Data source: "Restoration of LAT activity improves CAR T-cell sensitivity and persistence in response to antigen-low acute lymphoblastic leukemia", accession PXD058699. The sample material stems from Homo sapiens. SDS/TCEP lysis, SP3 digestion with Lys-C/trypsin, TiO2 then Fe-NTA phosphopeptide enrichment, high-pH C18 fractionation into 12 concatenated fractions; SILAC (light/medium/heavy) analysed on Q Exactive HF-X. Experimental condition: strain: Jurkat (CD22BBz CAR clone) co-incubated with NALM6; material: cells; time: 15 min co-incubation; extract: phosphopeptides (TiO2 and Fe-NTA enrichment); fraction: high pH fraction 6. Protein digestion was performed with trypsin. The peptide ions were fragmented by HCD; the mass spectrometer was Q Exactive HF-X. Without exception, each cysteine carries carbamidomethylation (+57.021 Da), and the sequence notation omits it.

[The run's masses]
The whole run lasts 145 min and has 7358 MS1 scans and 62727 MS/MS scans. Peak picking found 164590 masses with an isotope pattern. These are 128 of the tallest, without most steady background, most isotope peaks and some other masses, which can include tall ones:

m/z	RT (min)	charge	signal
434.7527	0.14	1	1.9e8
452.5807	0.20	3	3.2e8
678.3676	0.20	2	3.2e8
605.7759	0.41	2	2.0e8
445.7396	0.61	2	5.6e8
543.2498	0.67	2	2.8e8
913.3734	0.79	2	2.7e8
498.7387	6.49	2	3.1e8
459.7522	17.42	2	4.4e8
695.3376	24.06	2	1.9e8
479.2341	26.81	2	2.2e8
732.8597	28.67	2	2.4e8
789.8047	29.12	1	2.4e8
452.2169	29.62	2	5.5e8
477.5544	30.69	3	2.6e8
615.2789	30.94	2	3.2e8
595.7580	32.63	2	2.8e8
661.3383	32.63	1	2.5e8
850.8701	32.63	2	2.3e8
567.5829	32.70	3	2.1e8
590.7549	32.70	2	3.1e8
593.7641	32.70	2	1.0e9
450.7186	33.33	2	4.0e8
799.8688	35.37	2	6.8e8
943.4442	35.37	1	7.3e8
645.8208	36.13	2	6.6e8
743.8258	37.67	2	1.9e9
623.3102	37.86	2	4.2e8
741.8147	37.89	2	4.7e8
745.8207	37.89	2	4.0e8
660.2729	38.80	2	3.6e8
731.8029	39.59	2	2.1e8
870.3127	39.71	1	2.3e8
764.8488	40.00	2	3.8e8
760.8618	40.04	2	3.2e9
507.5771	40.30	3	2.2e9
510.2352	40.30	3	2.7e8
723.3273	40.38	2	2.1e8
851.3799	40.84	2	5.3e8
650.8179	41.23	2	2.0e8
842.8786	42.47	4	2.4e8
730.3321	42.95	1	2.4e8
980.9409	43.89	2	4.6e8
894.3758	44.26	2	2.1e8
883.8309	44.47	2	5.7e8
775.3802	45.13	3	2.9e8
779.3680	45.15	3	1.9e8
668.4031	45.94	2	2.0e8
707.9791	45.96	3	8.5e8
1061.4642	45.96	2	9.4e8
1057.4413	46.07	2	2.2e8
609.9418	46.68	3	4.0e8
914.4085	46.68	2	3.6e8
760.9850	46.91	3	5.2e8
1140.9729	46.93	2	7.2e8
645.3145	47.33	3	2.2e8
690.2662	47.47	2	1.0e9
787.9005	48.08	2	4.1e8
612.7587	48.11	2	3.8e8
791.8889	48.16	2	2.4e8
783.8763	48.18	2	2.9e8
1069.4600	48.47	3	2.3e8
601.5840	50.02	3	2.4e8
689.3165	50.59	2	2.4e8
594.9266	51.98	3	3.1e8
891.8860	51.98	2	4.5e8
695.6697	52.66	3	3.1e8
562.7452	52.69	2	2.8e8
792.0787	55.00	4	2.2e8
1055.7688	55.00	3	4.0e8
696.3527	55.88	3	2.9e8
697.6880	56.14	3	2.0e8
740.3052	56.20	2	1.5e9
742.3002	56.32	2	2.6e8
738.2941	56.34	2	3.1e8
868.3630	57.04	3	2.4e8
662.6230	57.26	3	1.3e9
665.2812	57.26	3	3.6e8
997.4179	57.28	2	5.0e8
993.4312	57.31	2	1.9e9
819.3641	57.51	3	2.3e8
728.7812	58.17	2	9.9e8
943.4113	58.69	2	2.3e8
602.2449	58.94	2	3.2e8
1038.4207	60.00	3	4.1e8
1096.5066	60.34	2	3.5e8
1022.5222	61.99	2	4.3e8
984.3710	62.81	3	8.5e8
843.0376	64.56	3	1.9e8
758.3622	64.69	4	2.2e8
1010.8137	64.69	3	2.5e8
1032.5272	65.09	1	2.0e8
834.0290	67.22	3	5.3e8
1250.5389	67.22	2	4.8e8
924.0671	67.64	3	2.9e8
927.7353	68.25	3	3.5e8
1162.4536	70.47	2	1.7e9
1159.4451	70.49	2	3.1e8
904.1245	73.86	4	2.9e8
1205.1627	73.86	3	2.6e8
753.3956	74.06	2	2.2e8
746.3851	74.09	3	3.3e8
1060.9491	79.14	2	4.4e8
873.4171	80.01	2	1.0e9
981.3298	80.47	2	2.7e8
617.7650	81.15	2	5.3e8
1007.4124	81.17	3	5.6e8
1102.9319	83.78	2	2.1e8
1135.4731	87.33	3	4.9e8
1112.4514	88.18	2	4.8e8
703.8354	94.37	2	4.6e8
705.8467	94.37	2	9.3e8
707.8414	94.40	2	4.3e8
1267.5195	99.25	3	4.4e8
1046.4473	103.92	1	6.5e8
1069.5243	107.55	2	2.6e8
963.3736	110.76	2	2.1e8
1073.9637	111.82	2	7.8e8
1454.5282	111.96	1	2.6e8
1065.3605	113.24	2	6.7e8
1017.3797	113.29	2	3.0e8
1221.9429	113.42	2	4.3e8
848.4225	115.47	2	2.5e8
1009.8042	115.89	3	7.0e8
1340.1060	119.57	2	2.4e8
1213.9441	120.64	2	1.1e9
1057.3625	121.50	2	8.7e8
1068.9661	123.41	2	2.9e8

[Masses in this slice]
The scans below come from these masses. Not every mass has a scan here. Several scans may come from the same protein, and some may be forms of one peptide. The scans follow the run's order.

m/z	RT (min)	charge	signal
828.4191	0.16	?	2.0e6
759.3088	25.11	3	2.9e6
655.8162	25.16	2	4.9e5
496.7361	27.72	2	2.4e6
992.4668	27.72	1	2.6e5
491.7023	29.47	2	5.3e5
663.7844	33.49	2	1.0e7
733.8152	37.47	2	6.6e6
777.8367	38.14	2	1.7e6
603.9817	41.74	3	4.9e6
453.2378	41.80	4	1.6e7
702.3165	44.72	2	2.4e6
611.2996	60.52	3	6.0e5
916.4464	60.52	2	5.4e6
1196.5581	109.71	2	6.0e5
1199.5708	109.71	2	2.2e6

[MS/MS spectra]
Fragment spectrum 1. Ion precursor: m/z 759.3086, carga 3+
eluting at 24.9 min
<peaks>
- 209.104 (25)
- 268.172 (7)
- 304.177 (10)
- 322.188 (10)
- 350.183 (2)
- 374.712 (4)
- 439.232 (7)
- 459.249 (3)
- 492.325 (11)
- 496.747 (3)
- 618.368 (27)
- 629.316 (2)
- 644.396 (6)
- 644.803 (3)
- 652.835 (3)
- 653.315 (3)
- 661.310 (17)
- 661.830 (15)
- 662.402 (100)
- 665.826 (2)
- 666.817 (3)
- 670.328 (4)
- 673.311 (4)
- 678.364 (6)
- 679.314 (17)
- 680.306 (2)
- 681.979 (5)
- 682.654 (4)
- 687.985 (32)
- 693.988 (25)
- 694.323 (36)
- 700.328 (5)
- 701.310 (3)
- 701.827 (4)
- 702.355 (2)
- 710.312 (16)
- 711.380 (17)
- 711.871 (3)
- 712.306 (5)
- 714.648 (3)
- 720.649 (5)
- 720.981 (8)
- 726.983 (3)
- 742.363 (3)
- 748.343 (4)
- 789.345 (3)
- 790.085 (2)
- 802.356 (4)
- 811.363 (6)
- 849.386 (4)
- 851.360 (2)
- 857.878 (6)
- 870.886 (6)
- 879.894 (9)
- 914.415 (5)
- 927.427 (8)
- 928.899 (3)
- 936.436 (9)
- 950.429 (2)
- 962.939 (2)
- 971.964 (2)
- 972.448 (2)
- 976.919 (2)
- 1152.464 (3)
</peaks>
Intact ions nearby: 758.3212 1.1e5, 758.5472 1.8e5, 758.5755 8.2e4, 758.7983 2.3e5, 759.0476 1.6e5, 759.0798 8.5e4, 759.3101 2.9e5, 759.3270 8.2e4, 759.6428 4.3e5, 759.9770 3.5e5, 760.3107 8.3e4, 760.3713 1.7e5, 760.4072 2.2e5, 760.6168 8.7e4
Likeliest peptide: HAIHSSDTTS[Phospho]S[Phospho]DEER[Label:13C(6)]FER[Label:13C(6)] [70%] / HAIHSSDTT[Phospho]SS[Phospho]DEER[Label:13C(6)]FER[Label:13C(6)] [5%]
Localization is not certain.
Labelled peaks (best match):
b2	209.104
b3-H2O	304.177
b3	322.188
y5++	374.712
y6++	439.232
b4	459.249
y7++	496.747
b7	748.343
b8	849.386
b9	950.429

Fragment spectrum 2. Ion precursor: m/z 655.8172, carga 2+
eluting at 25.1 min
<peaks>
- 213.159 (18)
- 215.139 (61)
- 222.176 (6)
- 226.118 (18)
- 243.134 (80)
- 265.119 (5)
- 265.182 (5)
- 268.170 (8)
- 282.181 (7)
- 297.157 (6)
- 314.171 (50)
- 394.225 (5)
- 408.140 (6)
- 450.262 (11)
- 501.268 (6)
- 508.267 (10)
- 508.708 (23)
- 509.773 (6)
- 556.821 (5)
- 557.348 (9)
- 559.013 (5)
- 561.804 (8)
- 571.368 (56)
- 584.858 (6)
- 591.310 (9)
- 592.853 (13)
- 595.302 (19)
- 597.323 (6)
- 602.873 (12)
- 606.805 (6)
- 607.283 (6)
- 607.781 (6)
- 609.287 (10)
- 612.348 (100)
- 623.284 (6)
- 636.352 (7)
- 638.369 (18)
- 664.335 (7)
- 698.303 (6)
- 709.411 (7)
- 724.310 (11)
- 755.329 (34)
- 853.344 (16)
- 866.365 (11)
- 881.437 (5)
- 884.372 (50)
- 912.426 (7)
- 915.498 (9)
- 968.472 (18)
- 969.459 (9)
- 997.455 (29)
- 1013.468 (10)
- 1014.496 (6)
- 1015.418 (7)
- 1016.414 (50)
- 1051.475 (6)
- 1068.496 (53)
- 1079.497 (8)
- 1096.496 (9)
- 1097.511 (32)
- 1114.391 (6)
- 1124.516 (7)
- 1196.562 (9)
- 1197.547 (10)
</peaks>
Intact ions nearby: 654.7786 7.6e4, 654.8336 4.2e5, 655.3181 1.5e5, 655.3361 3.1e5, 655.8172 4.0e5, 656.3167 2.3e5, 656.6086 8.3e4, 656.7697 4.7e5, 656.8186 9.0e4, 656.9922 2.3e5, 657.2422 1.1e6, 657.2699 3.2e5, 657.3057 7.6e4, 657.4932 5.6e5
Likeliest peptide: LEALECSNNEK[Label:2H(4)] [99%]
Labelled peaks:
a2	215.139
b2	243.134
b3	314.171
y3	394.225
y4	508.267
y5	595.302
y6	755.329
y7-H2O	866.365
y7	884.372
y8	997.455
y9-NH3	1051.475
y9	1068.496
y10	1197.547

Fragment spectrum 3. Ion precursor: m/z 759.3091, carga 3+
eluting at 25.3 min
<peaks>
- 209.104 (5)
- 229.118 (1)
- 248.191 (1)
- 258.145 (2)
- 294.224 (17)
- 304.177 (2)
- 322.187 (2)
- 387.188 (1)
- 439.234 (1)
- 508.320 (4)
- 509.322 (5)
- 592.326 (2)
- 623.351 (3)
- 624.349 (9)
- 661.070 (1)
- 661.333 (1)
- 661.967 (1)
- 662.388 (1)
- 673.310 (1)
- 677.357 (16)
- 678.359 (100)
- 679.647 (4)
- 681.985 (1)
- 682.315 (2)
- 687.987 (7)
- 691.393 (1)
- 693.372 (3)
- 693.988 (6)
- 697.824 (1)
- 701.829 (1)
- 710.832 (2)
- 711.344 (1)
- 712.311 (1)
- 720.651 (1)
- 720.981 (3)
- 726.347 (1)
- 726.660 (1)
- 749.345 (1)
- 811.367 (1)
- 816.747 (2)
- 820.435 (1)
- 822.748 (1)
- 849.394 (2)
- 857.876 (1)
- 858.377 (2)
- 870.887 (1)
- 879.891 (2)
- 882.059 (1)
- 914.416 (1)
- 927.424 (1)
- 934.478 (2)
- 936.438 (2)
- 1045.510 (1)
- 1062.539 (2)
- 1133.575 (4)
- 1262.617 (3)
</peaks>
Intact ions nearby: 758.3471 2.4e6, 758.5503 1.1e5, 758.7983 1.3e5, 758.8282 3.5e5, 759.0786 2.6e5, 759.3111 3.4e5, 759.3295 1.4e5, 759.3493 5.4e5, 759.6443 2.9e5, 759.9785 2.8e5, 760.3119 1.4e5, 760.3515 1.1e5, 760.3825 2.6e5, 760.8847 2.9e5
Likeliest peptide: unidentified

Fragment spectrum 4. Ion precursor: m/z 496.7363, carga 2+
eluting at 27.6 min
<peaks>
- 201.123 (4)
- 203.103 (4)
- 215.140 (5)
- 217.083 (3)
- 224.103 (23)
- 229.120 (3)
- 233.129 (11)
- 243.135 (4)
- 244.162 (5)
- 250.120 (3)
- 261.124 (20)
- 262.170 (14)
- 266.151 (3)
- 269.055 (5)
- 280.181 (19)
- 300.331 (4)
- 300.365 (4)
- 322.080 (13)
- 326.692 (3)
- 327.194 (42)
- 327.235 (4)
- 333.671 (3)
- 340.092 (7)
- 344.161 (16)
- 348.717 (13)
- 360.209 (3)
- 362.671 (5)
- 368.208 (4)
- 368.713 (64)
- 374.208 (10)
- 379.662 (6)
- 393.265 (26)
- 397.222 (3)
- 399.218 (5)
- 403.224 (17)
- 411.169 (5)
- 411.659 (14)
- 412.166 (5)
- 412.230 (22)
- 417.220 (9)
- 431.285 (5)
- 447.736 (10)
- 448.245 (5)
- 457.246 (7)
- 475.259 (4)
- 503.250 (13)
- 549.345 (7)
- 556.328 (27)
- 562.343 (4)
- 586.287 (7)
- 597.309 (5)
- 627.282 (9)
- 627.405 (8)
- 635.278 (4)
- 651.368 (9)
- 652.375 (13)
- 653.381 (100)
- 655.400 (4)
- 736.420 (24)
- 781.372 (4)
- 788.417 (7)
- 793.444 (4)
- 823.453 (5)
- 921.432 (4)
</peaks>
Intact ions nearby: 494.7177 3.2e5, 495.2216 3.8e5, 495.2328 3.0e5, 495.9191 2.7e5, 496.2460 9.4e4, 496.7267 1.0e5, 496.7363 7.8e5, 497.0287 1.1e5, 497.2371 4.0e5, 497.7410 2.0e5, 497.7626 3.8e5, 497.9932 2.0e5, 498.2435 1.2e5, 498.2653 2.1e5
Likeliest peptide: AST[Phospho]PYIEK[Label:2H(4)] [95%] / AS[Phospho]TPYIEK[Label:2H(4)] [5%]
Localization is not certain.
Labelled peaks (best match):
int. IE-CO	215.140
int. PY-CO	233.129
int. IE	243.135
int. PY	261.124
y2-H2O	262.170
int. ST[Phospho]	269.055
y2	280.181
b3-H2O	322.080
y5++	327.194
b3	340.092
y6-H3PO4++	368.713
int. PYI	374.208
y3	393.265
y7-H3PO4++	412.230
int. PYIE	503.250
y4	556.328
y5	653.381
y6-H3PO4	736.420
y7-H3PO4	823.453
y7	921.432

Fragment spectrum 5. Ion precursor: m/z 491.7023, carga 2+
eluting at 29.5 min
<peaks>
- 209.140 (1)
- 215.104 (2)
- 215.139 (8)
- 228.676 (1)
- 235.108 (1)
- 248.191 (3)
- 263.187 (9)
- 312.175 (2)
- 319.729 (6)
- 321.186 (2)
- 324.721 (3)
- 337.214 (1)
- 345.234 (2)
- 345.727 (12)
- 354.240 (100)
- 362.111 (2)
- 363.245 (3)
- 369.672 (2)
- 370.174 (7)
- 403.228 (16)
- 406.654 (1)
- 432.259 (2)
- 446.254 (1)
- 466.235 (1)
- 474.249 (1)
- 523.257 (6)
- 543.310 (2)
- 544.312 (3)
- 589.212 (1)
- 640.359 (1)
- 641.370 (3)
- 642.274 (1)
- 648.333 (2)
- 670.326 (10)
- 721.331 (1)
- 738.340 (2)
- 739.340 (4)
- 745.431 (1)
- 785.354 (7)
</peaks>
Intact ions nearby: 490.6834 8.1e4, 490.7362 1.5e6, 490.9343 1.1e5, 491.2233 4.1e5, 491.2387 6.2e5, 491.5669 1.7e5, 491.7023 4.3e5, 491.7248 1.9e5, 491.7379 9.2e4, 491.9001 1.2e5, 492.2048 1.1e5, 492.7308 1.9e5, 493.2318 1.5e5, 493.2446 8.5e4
Likeliest peptide: VDFGS[Phospho]SER[Label:13C(6)] [55%] / VDFGSS[Phospho]ER[Label:13C(6)] [35%]
Localization is not certain.
Labelled peaks (best match):
b2	215.104
y4-H3PO4	466.235
y5-H3PO4	523.257
y6-H3PO4	670.326
y7-H3PO4	785.354

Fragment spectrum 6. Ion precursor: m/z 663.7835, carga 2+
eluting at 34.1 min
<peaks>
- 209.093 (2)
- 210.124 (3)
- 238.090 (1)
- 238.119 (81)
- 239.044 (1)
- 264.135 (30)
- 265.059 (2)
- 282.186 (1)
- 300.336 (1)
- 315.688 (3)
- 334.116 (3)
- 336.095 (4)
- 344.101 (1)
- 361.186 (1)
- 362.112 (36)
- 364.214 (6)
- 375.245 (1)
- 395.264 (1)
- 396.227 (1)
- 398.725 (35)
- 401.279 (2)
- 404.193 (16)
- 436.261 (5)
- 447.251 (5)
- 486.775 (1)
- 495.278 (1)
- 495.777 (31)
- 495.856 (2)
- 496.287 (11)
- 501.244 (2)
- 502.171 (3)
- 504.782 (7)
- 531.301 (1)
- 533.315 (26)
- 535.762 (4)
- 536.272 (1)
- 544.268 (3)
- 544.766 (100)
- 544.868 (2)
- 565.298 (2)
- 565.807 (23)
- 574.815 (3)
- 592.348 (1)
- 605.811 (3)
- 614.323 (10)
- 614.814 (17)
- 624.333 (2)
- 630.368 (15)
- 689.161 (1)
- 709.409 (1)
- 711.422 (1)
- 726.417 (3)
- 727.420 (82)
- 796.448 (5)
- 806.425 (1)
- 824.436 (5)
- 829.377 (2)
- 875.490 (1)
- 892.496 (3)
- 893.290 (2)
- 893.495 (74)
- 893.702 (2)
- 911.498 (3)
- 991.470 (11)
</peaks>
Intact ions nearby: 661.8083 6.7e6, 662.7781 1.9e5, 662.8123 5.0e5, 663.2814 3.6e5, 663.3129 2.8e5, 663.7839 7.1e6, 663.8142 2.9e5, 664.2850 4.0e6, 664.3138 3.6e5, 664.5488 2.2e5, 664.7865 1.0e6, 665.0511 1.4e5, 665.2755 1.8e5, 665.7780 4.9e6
Likeliest peptide: S[Phospho]APPS[Phospho]PPPPGTR[Label:13C(6)] [99%]
Labelled peaks:
b3-H3PO4	238.119
b2	239.044
int. PS[Phospho]	265.059
y2	282.186
y6++	315.688
b3	336.095
int. PPS[Phospho]-H2O	344.101
int. PPS[Phospho]	362.112
y7++	364.214
y8-H3PO4++	398.725
y4	436.261
y9-H3PO4++	447.251
y10-H3PO4++	495.777
b5-H3PO4	502.171
y11-H3PO4++	531.301
y5	533.315
y10-H2O++	535.762
y10++	544.766
y6	630.368
y7-H2O	709.409
y7	727.420
y8-H3PO4	796.448
y9-H3PO4	893.495
y9	991.470

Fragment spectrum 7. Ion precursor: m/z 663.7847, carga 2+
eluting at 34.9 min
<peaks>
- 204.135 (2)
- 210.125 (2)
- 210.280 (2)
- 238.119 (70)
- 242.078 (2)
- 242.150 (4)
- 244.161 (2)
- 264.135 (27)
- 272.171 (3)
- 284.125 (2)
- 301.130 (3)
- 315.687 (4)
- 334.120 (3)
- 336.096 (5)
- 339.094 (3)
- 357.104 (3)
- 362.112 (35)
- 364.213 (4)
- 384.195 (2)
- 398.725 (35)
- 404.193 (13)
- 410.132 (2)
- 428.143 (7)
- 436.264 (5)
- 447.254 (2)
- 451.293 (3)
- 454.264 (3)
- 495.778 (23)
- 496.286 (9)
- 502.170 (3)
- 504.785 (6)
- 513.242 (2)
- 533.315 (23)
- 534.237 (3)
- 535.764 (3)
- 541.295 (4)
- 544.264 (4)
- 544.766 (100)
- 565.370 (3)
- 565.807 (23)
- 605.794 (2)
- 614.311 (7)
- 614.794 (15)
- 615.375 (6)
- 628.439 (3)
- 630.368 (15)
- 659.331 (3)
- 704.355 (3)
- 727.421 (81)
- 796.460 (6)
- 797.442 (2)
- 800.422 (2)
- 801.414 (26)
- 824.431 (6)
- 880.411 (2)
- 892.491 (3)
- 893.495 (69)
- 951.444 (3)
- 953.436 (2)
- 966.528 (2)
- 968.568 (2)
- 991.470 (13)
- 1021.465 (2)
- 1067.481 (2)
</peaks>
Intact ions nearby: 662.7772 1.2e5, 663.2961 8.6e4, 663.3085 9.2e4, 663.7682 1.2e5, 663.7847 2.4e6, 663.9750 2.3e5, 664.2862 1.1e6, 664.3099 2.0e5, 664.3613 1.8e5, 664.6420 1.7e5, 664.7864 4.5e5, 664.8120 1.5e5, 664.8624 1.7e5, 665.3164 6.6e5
The same precursor as scan 6. Shared peaks include scan 6's y4, y5, y6, y6++, y7, y7++, y9 and y10++.
Likeliest peptide: S[Phospho]APPS[Phospho]PPPPGTR[Label:13C(6)] [99%]
Labelled peaks:
b3-H3PO4	238.119
y6++	315.687
b3	336.096
int. PPS[Phospho]	362.112
y7++	364.213
y8-H3PO4++	398.725
y4	436.264
y9-H3PO4++	447.254
y10-H3PO4++	495.778
b5-H3PO4	502.170
y5	533.315
y10-H2O++	535.764
y10++	544.766
prec-H3PO4++	614.794
y6	630.368
y7	727.421
y9-H3PO4	893.495
y9	991.470

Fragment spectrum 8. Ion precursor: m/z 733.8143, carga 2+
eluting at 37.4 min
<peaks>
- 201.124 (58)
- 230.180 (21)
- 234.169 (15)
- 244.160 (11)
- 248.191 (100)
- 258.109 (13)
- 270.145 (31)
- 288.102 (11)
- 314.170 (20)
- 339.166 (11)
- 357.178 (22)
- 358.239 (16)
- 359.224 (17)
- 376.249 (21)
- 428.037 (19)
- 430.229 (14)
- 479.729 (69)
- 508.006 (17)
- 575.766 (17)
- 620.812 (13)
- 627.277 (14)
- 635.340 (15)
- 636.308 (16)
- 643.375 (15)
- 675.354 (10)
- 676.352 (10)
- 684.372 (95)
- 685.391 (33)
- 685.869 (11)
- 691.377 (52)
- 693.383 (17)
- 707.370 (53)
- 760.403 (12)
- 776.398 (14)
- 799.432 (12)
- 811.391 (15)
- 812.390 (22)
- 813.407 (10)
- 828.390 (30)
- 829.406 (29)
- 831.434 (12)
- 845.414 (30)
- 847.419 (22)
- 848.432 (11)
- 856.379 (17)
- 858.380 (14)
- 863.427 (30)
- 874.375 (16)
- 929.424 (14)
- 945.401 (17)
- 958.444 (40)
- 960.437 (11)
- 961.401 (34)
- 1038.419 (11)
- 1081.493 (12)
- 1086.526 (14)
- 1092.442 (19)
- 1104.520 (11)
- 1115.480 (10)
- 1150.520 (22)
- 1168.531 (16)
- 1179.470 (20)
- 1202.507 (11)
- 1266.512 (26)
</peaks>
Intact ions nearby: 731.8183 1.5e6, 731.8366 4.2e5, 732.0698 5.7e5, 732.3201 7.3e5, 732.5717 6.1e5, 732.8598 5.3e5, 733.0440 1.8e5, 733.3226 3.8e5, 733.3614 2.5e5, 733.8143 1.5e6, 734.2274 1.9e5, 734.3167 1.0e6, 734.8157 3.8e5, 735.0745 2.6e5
Likeliest peptide: VTSSMSS[Phospho]PSM[Oxidation]QPK[Label:2H(4)] [90%] / VTSSM[Oxidation]SS[Phospho]PSMQPK[Label:2H(4)] [10%]
Localization is not certain.
Labelled peaks (best match):
b2	201.124
y2-H2O	230.180
y2	248.191
b3-H2O	270.145
b4-H2O	357.178
y3-H2O	358.239
y3-NH3	359.224
y3	376.249
y6-CH4SO	643.375
y6	707.370
y7-H3PO4	776.398
y8-H3PO4	863.427
y7	874.375
y8	961.401
y10-H3PO4	1081.493
y9	1092.442
y10-CH4SO	1115.480
y11-H3PO4	1168.531
y10	1179.470
y11-CH4SO	1202.507
y11	1266.512

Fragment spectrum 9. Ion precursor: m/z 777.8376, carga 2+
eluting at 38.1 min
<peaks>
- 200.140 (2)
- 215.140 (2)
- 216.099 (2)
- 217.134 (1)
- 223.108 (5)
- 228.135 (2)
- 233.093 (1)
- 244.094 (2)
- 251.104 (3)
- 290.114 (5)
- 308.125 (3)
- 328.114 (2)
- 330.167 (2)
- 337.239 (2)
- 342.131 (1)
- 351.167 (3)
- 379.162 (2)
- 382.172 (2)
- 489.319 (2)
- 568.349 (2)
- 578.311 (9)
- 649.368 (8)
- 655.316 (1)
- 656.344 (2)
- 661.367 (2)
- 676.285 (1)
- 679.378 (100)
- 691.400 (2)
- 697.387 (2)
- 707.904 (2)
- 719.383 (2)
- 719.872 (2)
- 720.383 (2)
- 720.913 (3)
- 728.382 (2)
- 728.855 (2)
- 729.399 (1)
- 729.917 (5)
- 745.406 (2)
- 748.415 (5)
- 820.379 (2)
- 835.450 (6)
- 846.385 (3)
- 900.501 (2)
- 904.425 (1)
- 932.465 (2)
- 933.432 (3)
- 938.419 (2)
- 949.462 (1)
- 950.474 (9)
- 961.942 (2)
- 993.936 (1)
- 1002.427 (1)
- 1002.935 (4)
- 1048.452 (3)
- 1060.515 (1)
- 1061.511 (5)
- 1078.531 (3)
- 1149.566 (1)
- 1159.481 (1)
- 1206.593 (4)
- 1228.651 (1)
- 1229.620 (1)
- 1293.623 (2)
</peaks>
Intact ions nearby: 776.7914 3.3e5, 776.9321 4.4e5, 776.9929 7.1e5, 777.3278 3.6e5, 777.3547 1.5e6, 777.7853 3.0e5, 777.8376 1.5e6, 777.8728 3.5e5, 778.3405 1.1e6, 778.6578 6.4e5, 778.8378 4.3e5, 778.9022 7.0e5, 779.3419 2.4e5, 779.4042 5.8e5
Likeliest peptide: YSGAQDSGIGS[Phospho]DSVK[Label:2H(4)] [90%] / YSGAQDSGIGSDS[Phospho]VK[Label:2H(4)] [10%]
Localization is not certain.
Labelled peaks (best match):
int. SGA	216.099
a2	223.108
int. GIG	228.135
b2-H2O	233.093
b2	251.104
b3-H2O	290.114
b3	308.125
y3	337.239
a4	351.167
b4	379.162
y6-H3PO4	578.311
y6	676.285
y7-H3PO4	691.400
prec-H3PO4++	728.855
y8-H3PO4	748.415
y9-H3PO4	835.450
y8	846.385
y9	933.432
y10-H3PO4	950.474
y10	1048.452
y11-H3PO4	1078.531
y12-H3PO4	1149.566
y11-NH3	1159.481
y13-H3PO4	1206.593
y14-H3PO4	1293.623

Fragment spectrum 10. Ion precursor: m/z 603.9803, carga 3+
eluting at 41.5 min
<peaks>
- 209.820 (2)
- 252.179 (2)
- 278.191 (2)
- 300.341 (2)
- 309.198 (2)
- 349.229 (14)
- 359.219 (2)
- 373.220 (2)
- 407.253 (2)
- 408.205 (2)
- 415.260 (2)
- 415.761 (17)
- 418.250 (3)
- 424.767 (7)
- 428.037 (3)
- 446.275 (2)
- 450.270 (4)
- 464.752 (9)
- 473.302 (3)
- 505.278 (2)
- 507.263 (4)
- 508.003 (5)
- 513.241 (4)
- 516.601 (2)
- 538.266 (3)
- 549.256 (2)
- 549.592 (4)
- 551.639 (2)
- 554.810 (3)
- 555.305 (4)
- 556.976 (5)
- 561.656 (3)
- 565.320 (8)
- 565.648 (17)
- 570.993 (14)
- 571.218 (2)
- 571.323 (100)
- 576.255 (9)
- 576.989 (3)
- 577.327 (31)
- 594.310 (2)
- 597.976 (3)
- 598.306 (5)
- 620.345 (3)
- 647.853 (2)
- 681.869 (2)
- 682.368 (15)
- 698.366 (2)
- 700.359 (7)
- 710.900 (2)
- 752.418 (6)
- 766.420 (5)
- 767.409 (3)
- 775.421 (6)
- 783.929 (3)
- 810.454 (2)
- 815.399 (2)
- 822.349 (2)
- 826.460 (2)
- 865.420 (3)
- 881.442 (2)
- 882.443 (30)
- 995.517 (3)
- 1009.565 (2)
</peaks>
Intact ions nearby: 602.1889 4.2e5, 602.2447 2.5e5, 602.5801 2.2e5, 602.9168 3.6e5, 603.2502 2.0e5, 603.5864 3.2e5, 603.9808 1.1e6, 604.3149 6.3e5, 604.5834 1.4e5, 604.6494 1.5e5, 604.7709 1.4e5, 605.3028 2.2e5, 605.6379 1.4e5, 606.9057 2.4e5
Likeliest peptide: R[Label:13C(6)]ENTLFDIHR[Label:13C(6)]S[Phospho]PAR[Label:13C(6)] [99%]
Labelled peaks:
y2	252.179
y3	349.229
y6-H3PO4++	359.219
y6++	408.205
y7-H3PO4++	415.761
y4-H3PO4	418.250
y7++	464.752
b4	507.263
int. FDIH	513.241
prec-H3PO4+++	571.323
prec-H2O+++	597.976
prec-NH3+++	598.306
b5	620.345
b10++	647.853
b11-H3PO4++	682.368
y12-H3PO4++	710.900
b13-H3PO4++	766.420
b6	767.409
y13-H3PO4++	775.421
y6	815.399
b7-NH3	865.420
b7	882.443
b8	995.517

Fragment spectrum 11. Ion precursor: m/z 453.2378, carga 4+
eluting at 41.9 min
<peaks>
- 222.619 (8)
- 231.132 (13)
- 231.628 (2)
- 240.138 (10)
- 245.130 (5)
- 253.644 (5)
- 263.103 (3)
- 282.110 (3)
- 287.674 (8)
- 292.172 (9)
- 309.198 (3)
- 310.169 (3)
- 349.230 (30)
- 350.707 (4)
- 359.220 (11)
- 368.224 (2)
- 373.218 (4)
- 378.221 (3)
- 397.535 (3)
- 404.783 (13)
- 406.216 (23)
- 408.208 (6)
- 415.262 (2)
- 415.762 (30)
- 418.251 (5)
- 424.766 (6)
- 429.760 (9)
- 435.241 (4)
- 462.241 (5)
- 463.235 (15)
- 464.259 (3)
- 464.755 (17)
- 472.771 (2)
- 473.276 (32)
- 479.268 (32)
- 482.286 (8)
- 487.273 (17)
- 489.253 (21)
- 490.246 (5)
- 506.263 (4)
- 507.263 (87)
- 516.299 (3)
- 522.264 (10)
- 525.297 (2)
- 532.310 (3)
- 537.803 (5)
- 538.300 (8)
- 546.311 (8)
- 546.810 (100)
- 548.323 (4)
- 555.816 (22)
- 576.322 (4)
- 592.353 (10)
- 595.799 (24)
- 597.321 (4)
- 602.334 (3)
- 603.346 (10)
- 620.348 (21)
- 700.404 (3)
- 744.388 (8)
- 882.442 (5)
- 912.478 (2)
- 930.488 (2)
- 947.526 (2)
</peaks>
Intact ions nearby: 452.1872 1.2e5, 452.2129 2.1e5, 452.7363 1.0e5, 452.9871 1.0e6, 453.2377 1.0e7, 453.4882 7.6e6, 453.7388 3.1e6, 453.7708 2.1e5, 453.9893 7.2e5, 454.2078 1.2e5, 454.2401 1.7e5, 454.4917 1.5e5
Same neutral mass as scan 10, in a different charge state and at about the same time. Recurring here: scan 10's b4, b5, b7, y3, y6++ and y7++.
Likeliest peptide: R[Label:13C(6)]ENTLFDIHR[Label:13C(6)]S[Phospho]PAR[Label:13C(6)] [99%]
Labelled peaks:
b4-H2O++	245.130
int. FD	263.103
b2	292.172
y7+++	310.169
y3	349.230
y6-H3PO4++	359.220
a3	378.221
y9+++	397.535
b3	406.216
y6++	408.208
y7-H3PO4++	415.762
y4-H3PO4	418.251
y7++	464.755
y8-H3PO4++	473.276
a4	479.268
b4-H2O	489.253
b4	507.263
y8++	522.264
y9-H3PO4++	546.810
a5	592.353
y9++	595.799
b5-H2O	602.334
b5	620.348
b7	882.442

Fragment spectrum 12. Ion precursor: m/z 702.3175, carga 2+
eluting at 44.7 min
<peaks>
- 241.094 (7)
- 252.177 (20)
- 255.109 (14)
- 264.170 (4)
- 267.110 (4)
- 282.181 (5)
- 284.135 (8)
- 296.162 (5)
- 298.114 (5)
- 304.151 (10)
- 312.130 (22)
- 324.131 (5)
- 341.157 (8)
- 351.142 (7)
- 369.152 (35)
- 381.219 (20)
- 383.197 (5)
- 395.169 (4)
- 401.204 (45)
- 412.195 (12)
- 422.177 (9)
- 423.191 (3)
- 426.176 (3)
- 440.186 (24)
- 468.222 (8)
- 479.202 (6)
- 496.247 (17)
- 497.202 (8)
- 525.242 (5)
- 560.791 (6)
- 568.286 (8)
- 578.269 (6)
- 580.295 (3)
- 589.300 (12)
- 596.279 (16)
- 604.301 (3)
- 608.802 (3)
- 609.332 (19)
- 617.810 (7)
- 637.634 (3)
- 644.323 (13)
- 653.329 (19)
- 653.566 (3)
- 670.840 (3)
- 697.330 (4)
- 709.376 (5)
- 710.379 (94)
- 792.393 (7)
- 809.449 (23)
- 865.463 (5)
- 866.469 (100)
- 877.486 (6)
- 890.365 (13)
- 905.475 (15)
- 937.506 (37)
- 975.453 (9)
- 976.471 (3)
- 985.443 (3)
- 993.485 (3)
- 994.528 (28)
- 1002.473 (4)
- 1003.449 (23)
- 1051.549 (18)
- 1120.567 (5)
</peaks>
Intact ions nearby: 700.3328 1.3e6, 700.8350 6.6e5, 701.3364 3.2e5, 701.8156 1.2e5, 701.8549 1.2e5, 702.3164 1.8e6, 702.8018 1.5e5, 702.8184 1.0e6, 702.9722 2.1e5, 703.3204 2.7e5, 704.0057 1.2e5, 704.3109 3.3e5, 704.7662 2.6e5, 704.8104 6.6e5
Likeliest peptide: AGGS[Phospho]GGAGVTLDEAR[Label:13C(6)] [99%]
Labelled peaks:
y2	252.177
b4-H3PO4	255.109
b5-H3PO4	312.130
b6-H3PO4	369.152
y3	381.219
b7-H3PO4	440.186
y4	496.247
y12-H3PO4++	560.791
y13-H3PO4++	589.300
b9-H3PO4	596.279
y5	609.332
y14-H3PO4++	617.810
prec-H3PO4++	653.329
b10-H3PO4	697.330
y6	710.379
y7	809.449
y8	866.469
y9	937.506
y10	994.528
y11	1051.549
y12-H3PO4	1120.567

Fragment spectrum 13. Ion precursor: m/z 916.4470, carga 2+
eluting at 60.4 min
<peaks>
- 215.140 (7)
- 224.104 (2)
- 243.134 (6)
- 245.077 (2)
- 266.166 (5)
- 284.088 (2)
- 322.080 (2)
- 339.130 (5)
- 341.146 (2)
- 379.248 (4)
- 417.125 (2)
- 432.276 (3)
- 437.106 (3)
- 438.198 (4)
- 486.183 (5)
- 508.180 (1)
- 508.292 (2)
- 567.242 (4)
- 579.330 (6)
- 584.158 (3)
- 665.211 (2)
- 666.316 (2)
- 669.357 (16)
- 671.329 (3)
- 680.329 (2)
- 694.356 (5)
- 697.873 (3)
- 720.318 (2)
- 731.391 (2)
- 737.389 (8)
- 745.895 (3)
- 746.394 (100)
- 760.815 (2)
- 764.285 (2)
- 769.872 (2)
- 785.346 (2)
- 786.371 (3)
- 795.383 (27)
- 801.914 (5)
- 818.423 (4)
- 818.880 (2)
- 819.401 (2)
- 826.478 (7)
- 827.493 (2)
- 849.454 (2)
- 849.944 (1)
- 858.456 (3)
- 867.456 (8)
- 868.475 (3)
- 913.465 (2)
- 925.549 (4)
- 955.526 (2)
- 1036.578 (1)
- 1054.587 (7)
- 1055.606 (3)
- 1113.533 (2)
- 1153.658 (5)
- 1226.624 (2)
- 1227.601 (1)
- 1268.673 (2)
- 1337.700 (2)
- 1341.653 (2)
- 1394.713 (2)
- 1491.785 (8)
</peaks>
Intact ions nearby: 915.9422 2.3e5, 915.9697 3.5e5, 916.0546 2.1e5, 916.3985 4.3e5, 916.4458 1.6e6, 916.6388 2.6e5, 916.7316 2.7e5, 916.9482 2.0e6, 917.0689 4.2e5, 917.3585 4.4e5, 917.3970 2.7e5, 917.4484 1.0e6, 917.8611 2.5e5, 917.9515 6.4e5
Likeliest peptide: LEPGS[Phospho]DVEVK[Label:2H(4)]DAELDK[Label:2H(4)] [99%]
Labelled peaks:
a2	215.140
b2	243.134
y2	266.166
int. PGS[Phospho]	322.080
y3	379.248
int. PGS[Phospho]D	437.106
y4	508.292
y5	579.330
y12-H3PO4++	669.357
b7-H3PO4	680.329
y6	694.356
y13-H3PO4++	697.873
y14-H3PO4++	746.394
y14-H2O++	786.371
y14++	795.383
y7	826.478
prec-H3PO4++	867.456
y8	925.549
y9-H2O	1036.578
y9	1054.587
y10	1153.658
b12-H3PO4	1226.624
y11	1268.673
y12-H3PO4	1337.700
y14-H3PO4	1491.785

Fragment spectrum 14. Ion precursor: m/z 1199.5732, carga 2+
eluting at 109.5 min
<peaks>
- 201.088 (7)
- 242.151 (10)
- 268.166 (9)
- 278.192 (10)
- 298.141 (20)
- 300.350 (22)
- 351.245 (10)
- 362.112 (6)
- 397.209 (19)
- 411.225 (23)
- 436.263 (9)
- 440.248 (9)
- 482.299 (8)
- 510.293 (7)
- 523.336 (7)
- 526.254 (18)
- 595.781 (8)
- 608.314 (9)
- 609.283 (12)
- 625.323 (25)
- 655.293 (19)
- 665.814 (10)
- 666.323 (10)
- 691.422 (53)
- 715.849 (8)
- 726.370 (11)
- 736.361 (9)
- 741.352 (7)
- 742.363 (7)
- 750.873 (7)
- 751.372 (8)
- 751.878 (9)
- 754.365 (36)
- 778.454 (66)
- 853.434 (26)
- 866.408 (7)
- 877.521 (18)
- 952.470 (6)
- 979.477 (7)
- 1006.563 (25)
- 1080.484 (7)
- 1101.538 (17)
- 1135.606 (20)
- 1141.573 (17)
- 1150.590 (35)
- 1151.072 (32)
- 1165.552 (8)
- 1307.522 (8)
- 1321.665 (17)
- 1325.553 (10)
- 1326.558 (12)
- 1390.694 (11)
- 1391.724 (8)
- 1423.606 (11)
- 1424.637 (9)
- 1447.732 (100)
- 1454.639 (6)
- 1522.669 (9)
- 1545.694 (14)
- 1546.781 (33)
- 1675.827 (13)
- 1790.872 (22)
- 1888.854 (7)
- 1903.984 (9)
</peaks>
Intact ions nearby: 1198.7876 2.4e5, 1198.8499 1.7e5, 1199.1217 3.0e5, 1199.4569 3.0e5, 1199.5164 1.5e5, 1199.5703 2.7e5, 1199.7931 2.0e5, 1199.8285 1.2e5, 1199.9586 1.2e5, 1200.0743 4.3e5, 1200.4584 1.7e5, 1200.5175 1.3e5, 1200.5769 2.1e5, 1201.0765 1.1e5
Likeliest peptide: VPAELDEVGS[Phospho]WEEVSPATAAVR[Label:13C(6)] [99%]
Labelled peaks:
int. AE	201.088
int. AAV	242.151
b3	268.166
int. PAE	298.141
y3	351.245
b4	397.209
int. PAEL	411.225
a5	482.299
b5	510.293
y5	523.336
int. PAELD	526.254
b6	625.323
int. PAELDE	655.293
y7	691.422
a7	726.370
b7-H2O	736.361
b7	754.365
y8	778.454
b8	853.434
y9	877.521
y18-H3PO4++	952.470
b10-H3PO4	979.477
y10	1006.563
y11	1135.606
prec-H3PO4++	1150.590
b11-H3PO4	1165.552
y13-H3PO4	1390.694
y14-H3PO4	1447.732
y14	1545.694
y15-H3PO4	1546.781
y16-H3PO4	1675.827
y17-H3PO4	1790.872
y17	1888.854

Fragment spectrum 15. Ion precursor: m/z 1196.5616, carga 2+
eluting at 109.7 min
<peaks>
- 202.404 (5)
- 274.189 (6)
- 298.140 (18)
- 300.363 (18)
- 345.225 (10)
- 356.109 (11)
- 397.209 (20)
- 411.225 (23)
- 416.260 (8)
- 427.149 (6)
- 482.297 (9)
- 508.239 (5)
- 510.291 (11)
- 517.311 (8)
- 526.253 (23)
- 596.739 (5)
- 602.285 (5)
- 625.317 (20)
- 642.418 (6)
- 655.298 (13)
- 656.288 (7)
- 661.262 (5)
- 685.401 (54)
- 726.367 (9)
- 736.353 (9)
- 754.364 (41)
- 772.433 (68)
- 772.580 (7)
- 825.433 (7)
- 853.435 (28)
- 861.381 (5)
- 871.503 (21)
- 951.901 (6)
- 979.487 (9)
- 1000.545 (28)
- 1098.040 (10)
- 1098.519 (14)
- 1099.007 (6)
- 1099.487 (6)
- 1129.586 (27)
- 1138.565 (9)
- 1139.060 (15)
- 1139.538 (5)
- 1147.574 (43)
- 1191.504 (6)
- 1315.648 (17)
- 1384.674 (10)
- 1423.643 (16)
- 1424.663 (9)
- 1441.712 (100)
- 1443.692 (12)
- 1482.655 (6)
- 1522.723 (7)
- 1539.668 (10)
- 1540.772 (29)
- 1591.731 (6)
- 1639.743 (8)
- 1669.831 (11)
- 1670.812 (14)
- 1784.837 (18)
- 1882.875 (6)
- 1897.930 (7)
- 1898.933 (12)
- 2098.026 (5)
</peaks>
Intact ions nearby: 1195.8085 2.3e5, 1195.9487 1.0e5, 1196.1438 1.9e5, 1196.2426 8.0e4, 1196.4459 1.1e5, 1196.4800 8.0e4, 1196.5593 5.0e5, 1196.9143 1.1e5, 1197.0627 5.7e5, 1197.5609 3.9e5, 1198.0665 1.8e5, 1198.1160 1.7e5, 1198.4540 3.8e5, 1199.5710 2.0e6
Relative to scan 14, the neutral mass is about 6.02 Da lighter. Shared peaks include that scan's b4, b5, b6, b7 and b8. Shifted by that mass: that scan's y3 to 345.225, y5 to 517.311, y7 to 685.401, y8 to 772.433, y9 to 871.503.
Likeliest peptide: VPAELDEVGS[Phospho]WEEVSPATAAVR [99%]
Labelled peaks:
y2	274.189
int. PAE	298.140
y3	345.225
b4	397.209
int. PAEL	411.225
y4	416.260
a5	482.297
b5	510.291
y5	517.311
int. PAELD	526.253
b6	625.317
int. PAELDE	655.298
y7	685.401
a7	726.367
b7-H2O	736.353
b7	754.364
y8	772.433
a8	825.433
b8	853.435
y9	871.503
b10-H3PO4	979.487
y10	1000.545
y21-H3PO4++	1098.040
y11	1129.586
prec-H3PO4++	1147.574
y13-H3PO4	1384.674
b13-H3PO4	1423.643
y14-H3PO4	1441.712
y13	1482.655
b14-H3PO4	1522.723
y14	1539.668
y15-H3PO4	1540.772
y16-H3PO4	1669.831
y17-H3PO4	1784.837
y18-H3PO4	1897.930
y18-H3PO4 M+1	1898.933
y20-H3PO4	2098.026

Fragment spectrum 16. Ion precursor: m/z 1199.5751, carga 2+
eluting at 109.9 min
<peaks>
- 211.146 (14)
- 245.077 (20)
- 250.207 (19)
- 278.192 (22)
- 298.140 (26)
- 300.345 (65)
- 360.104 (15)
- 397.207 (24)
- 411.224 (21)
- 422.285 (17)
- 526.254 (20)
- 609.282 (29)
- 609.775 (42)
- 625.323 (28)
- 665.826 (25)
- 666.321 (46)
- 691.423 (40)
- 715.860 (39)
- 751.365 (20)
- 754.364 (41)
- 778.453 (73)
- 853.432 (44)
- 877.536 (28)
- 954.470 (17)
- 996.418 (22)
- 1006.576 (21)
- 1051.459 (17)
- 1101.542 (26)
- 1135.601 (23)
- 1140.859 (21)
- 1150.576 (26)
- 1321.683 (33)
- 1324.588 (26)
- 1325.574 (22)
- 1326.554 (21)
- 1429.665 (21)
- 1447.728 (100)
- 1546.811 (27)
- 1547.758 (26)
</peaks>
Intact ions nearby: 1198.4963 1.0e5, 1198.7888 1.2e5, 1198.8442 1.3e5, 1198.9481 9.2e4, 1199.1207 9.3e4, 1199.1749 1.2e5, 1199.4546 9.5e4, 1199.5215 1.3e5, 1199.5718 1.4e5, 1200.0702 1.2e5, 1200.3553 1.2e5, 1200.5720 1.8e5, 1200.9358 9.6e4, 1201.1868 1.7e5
The same precursor as scan 14 and at about the same time. Shared peaks include scan 14's b6, b7, b8, y7, y8, y9, y10 and y11.
Likeliest peptide: VPAELDEVGS[Phospho]WEEVSPATAAVR[Label:13C(6)] [99%]
Labelled peaks:
int. DE	245.077
int. PAE	298.140
b4	397.207
int. PAEL	411.224
y4	422.285
int. PAELD	526.254
b6	625.323
y7	691.423
b7	754.364
y8	778.453
b8	853.432
y9	877.536
y10	1006.576
y11	1135.601
prec-H3PO4++	1150.576
y12	1321.683
y14-H3PO4	1447.728
y15-H3PO4	1546.811

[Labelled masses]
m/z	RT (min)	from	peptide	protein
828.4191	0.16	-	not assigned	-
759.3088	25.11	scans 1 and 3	HAIHSSDTTS[Phospho]S[Phospho]DEER[Label:13C(6)]FER[Label:13C(6)] (uncertain)	ATAD2B, if the peptide is right
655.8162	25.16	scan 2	LEALECSNNEK[Label:2H(4)]	ATAD2B
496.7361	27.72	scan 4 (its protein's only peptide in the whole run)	AST[Phospho]PYIEK[Label:2H(4)] (site uncertain)	TBRG4 (rests on one peptide)
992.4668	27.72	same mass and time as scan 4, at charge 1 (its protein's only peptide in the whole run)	AST[Phospho]PYIEK[Label:2H(4)] (site uncertain)	TBRG4 (rests on one peptide)
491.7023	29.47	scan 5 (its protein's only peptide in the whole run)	VDFGS[Phospho]SER[Label:13C(6)] (site uncertain)	ARHGAP27 (rests on one peptide)
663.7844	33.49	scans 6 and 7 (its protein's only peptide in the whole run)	S[Phospho]APPS[Phospho]PPPPGTR[Label:13C(6)]	GPSM3 (rests on one peptide)
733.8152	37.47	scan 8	VTSSMSS[Phospho]PSM[Oxidation]QPK[Label:2H(4)] (site uncertain)	PPFIA1
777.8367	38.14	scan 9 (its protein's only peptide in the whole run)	YSGAQDSGIGS[Phospho]DSVK[Label:2H(4)] (site uncertain)	VPS13B (rests on one peptide)
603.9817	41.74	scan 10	R[Label:13C(6)]ENTLFDIHR[Label:13C(6)]S[Phospho]PAR[Label:13C(6)]	ATAD2B
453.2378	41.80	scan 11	R[Label:13C(6)]ENTLFDIHR[Label:13C(6)]S[Phospho]PAR[Label:13C(6)]	ATAD2B
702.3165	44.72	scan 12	AGGS[Phospho]GGAGVTLDEAR[Label:13C(6)]	ATAD2B
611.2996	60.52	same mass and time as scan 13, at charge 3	LEPGS[Phospho]DVEVK[Label:2H(4)]DAELDK[Label:2H(4)]	ATAD2B
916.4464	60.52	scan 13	LEPGS[Phospho]DVEVK[Label:2H(4)]DAELDK[Label:2H(4)]	ATAD2B
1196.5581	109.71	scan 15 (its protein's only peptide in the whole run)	VPAELDEVGS[Phospho]WEEVSPATAAVR	ARHGAP27 (rests on one peptide)
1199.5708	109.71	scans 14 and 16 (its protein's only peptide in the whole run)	VPAELDEVGS[Phospho]WEEVSPATAAVR[Label:13C(6)]	ARHGAP27 (rests on one peptide)

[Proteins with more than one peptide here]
- Scans 2, 10, 11, 12 and 13: 4 peptides of ATPase family AAA domain-containing protein 2B (ATAD2B, Q9ULI0). These scans cover residues 58-72, 308-321 and 1332-1358 of its 1458 residues. Scan 1 may belong here too.
- Scans 5, 14, 15 and 16: 2 peptides of Rho GTPase-activating protein 27 (ARHGAP27, Q6ZUM4). These scans cover residues 472-493 and 628-635 of its 889 residues.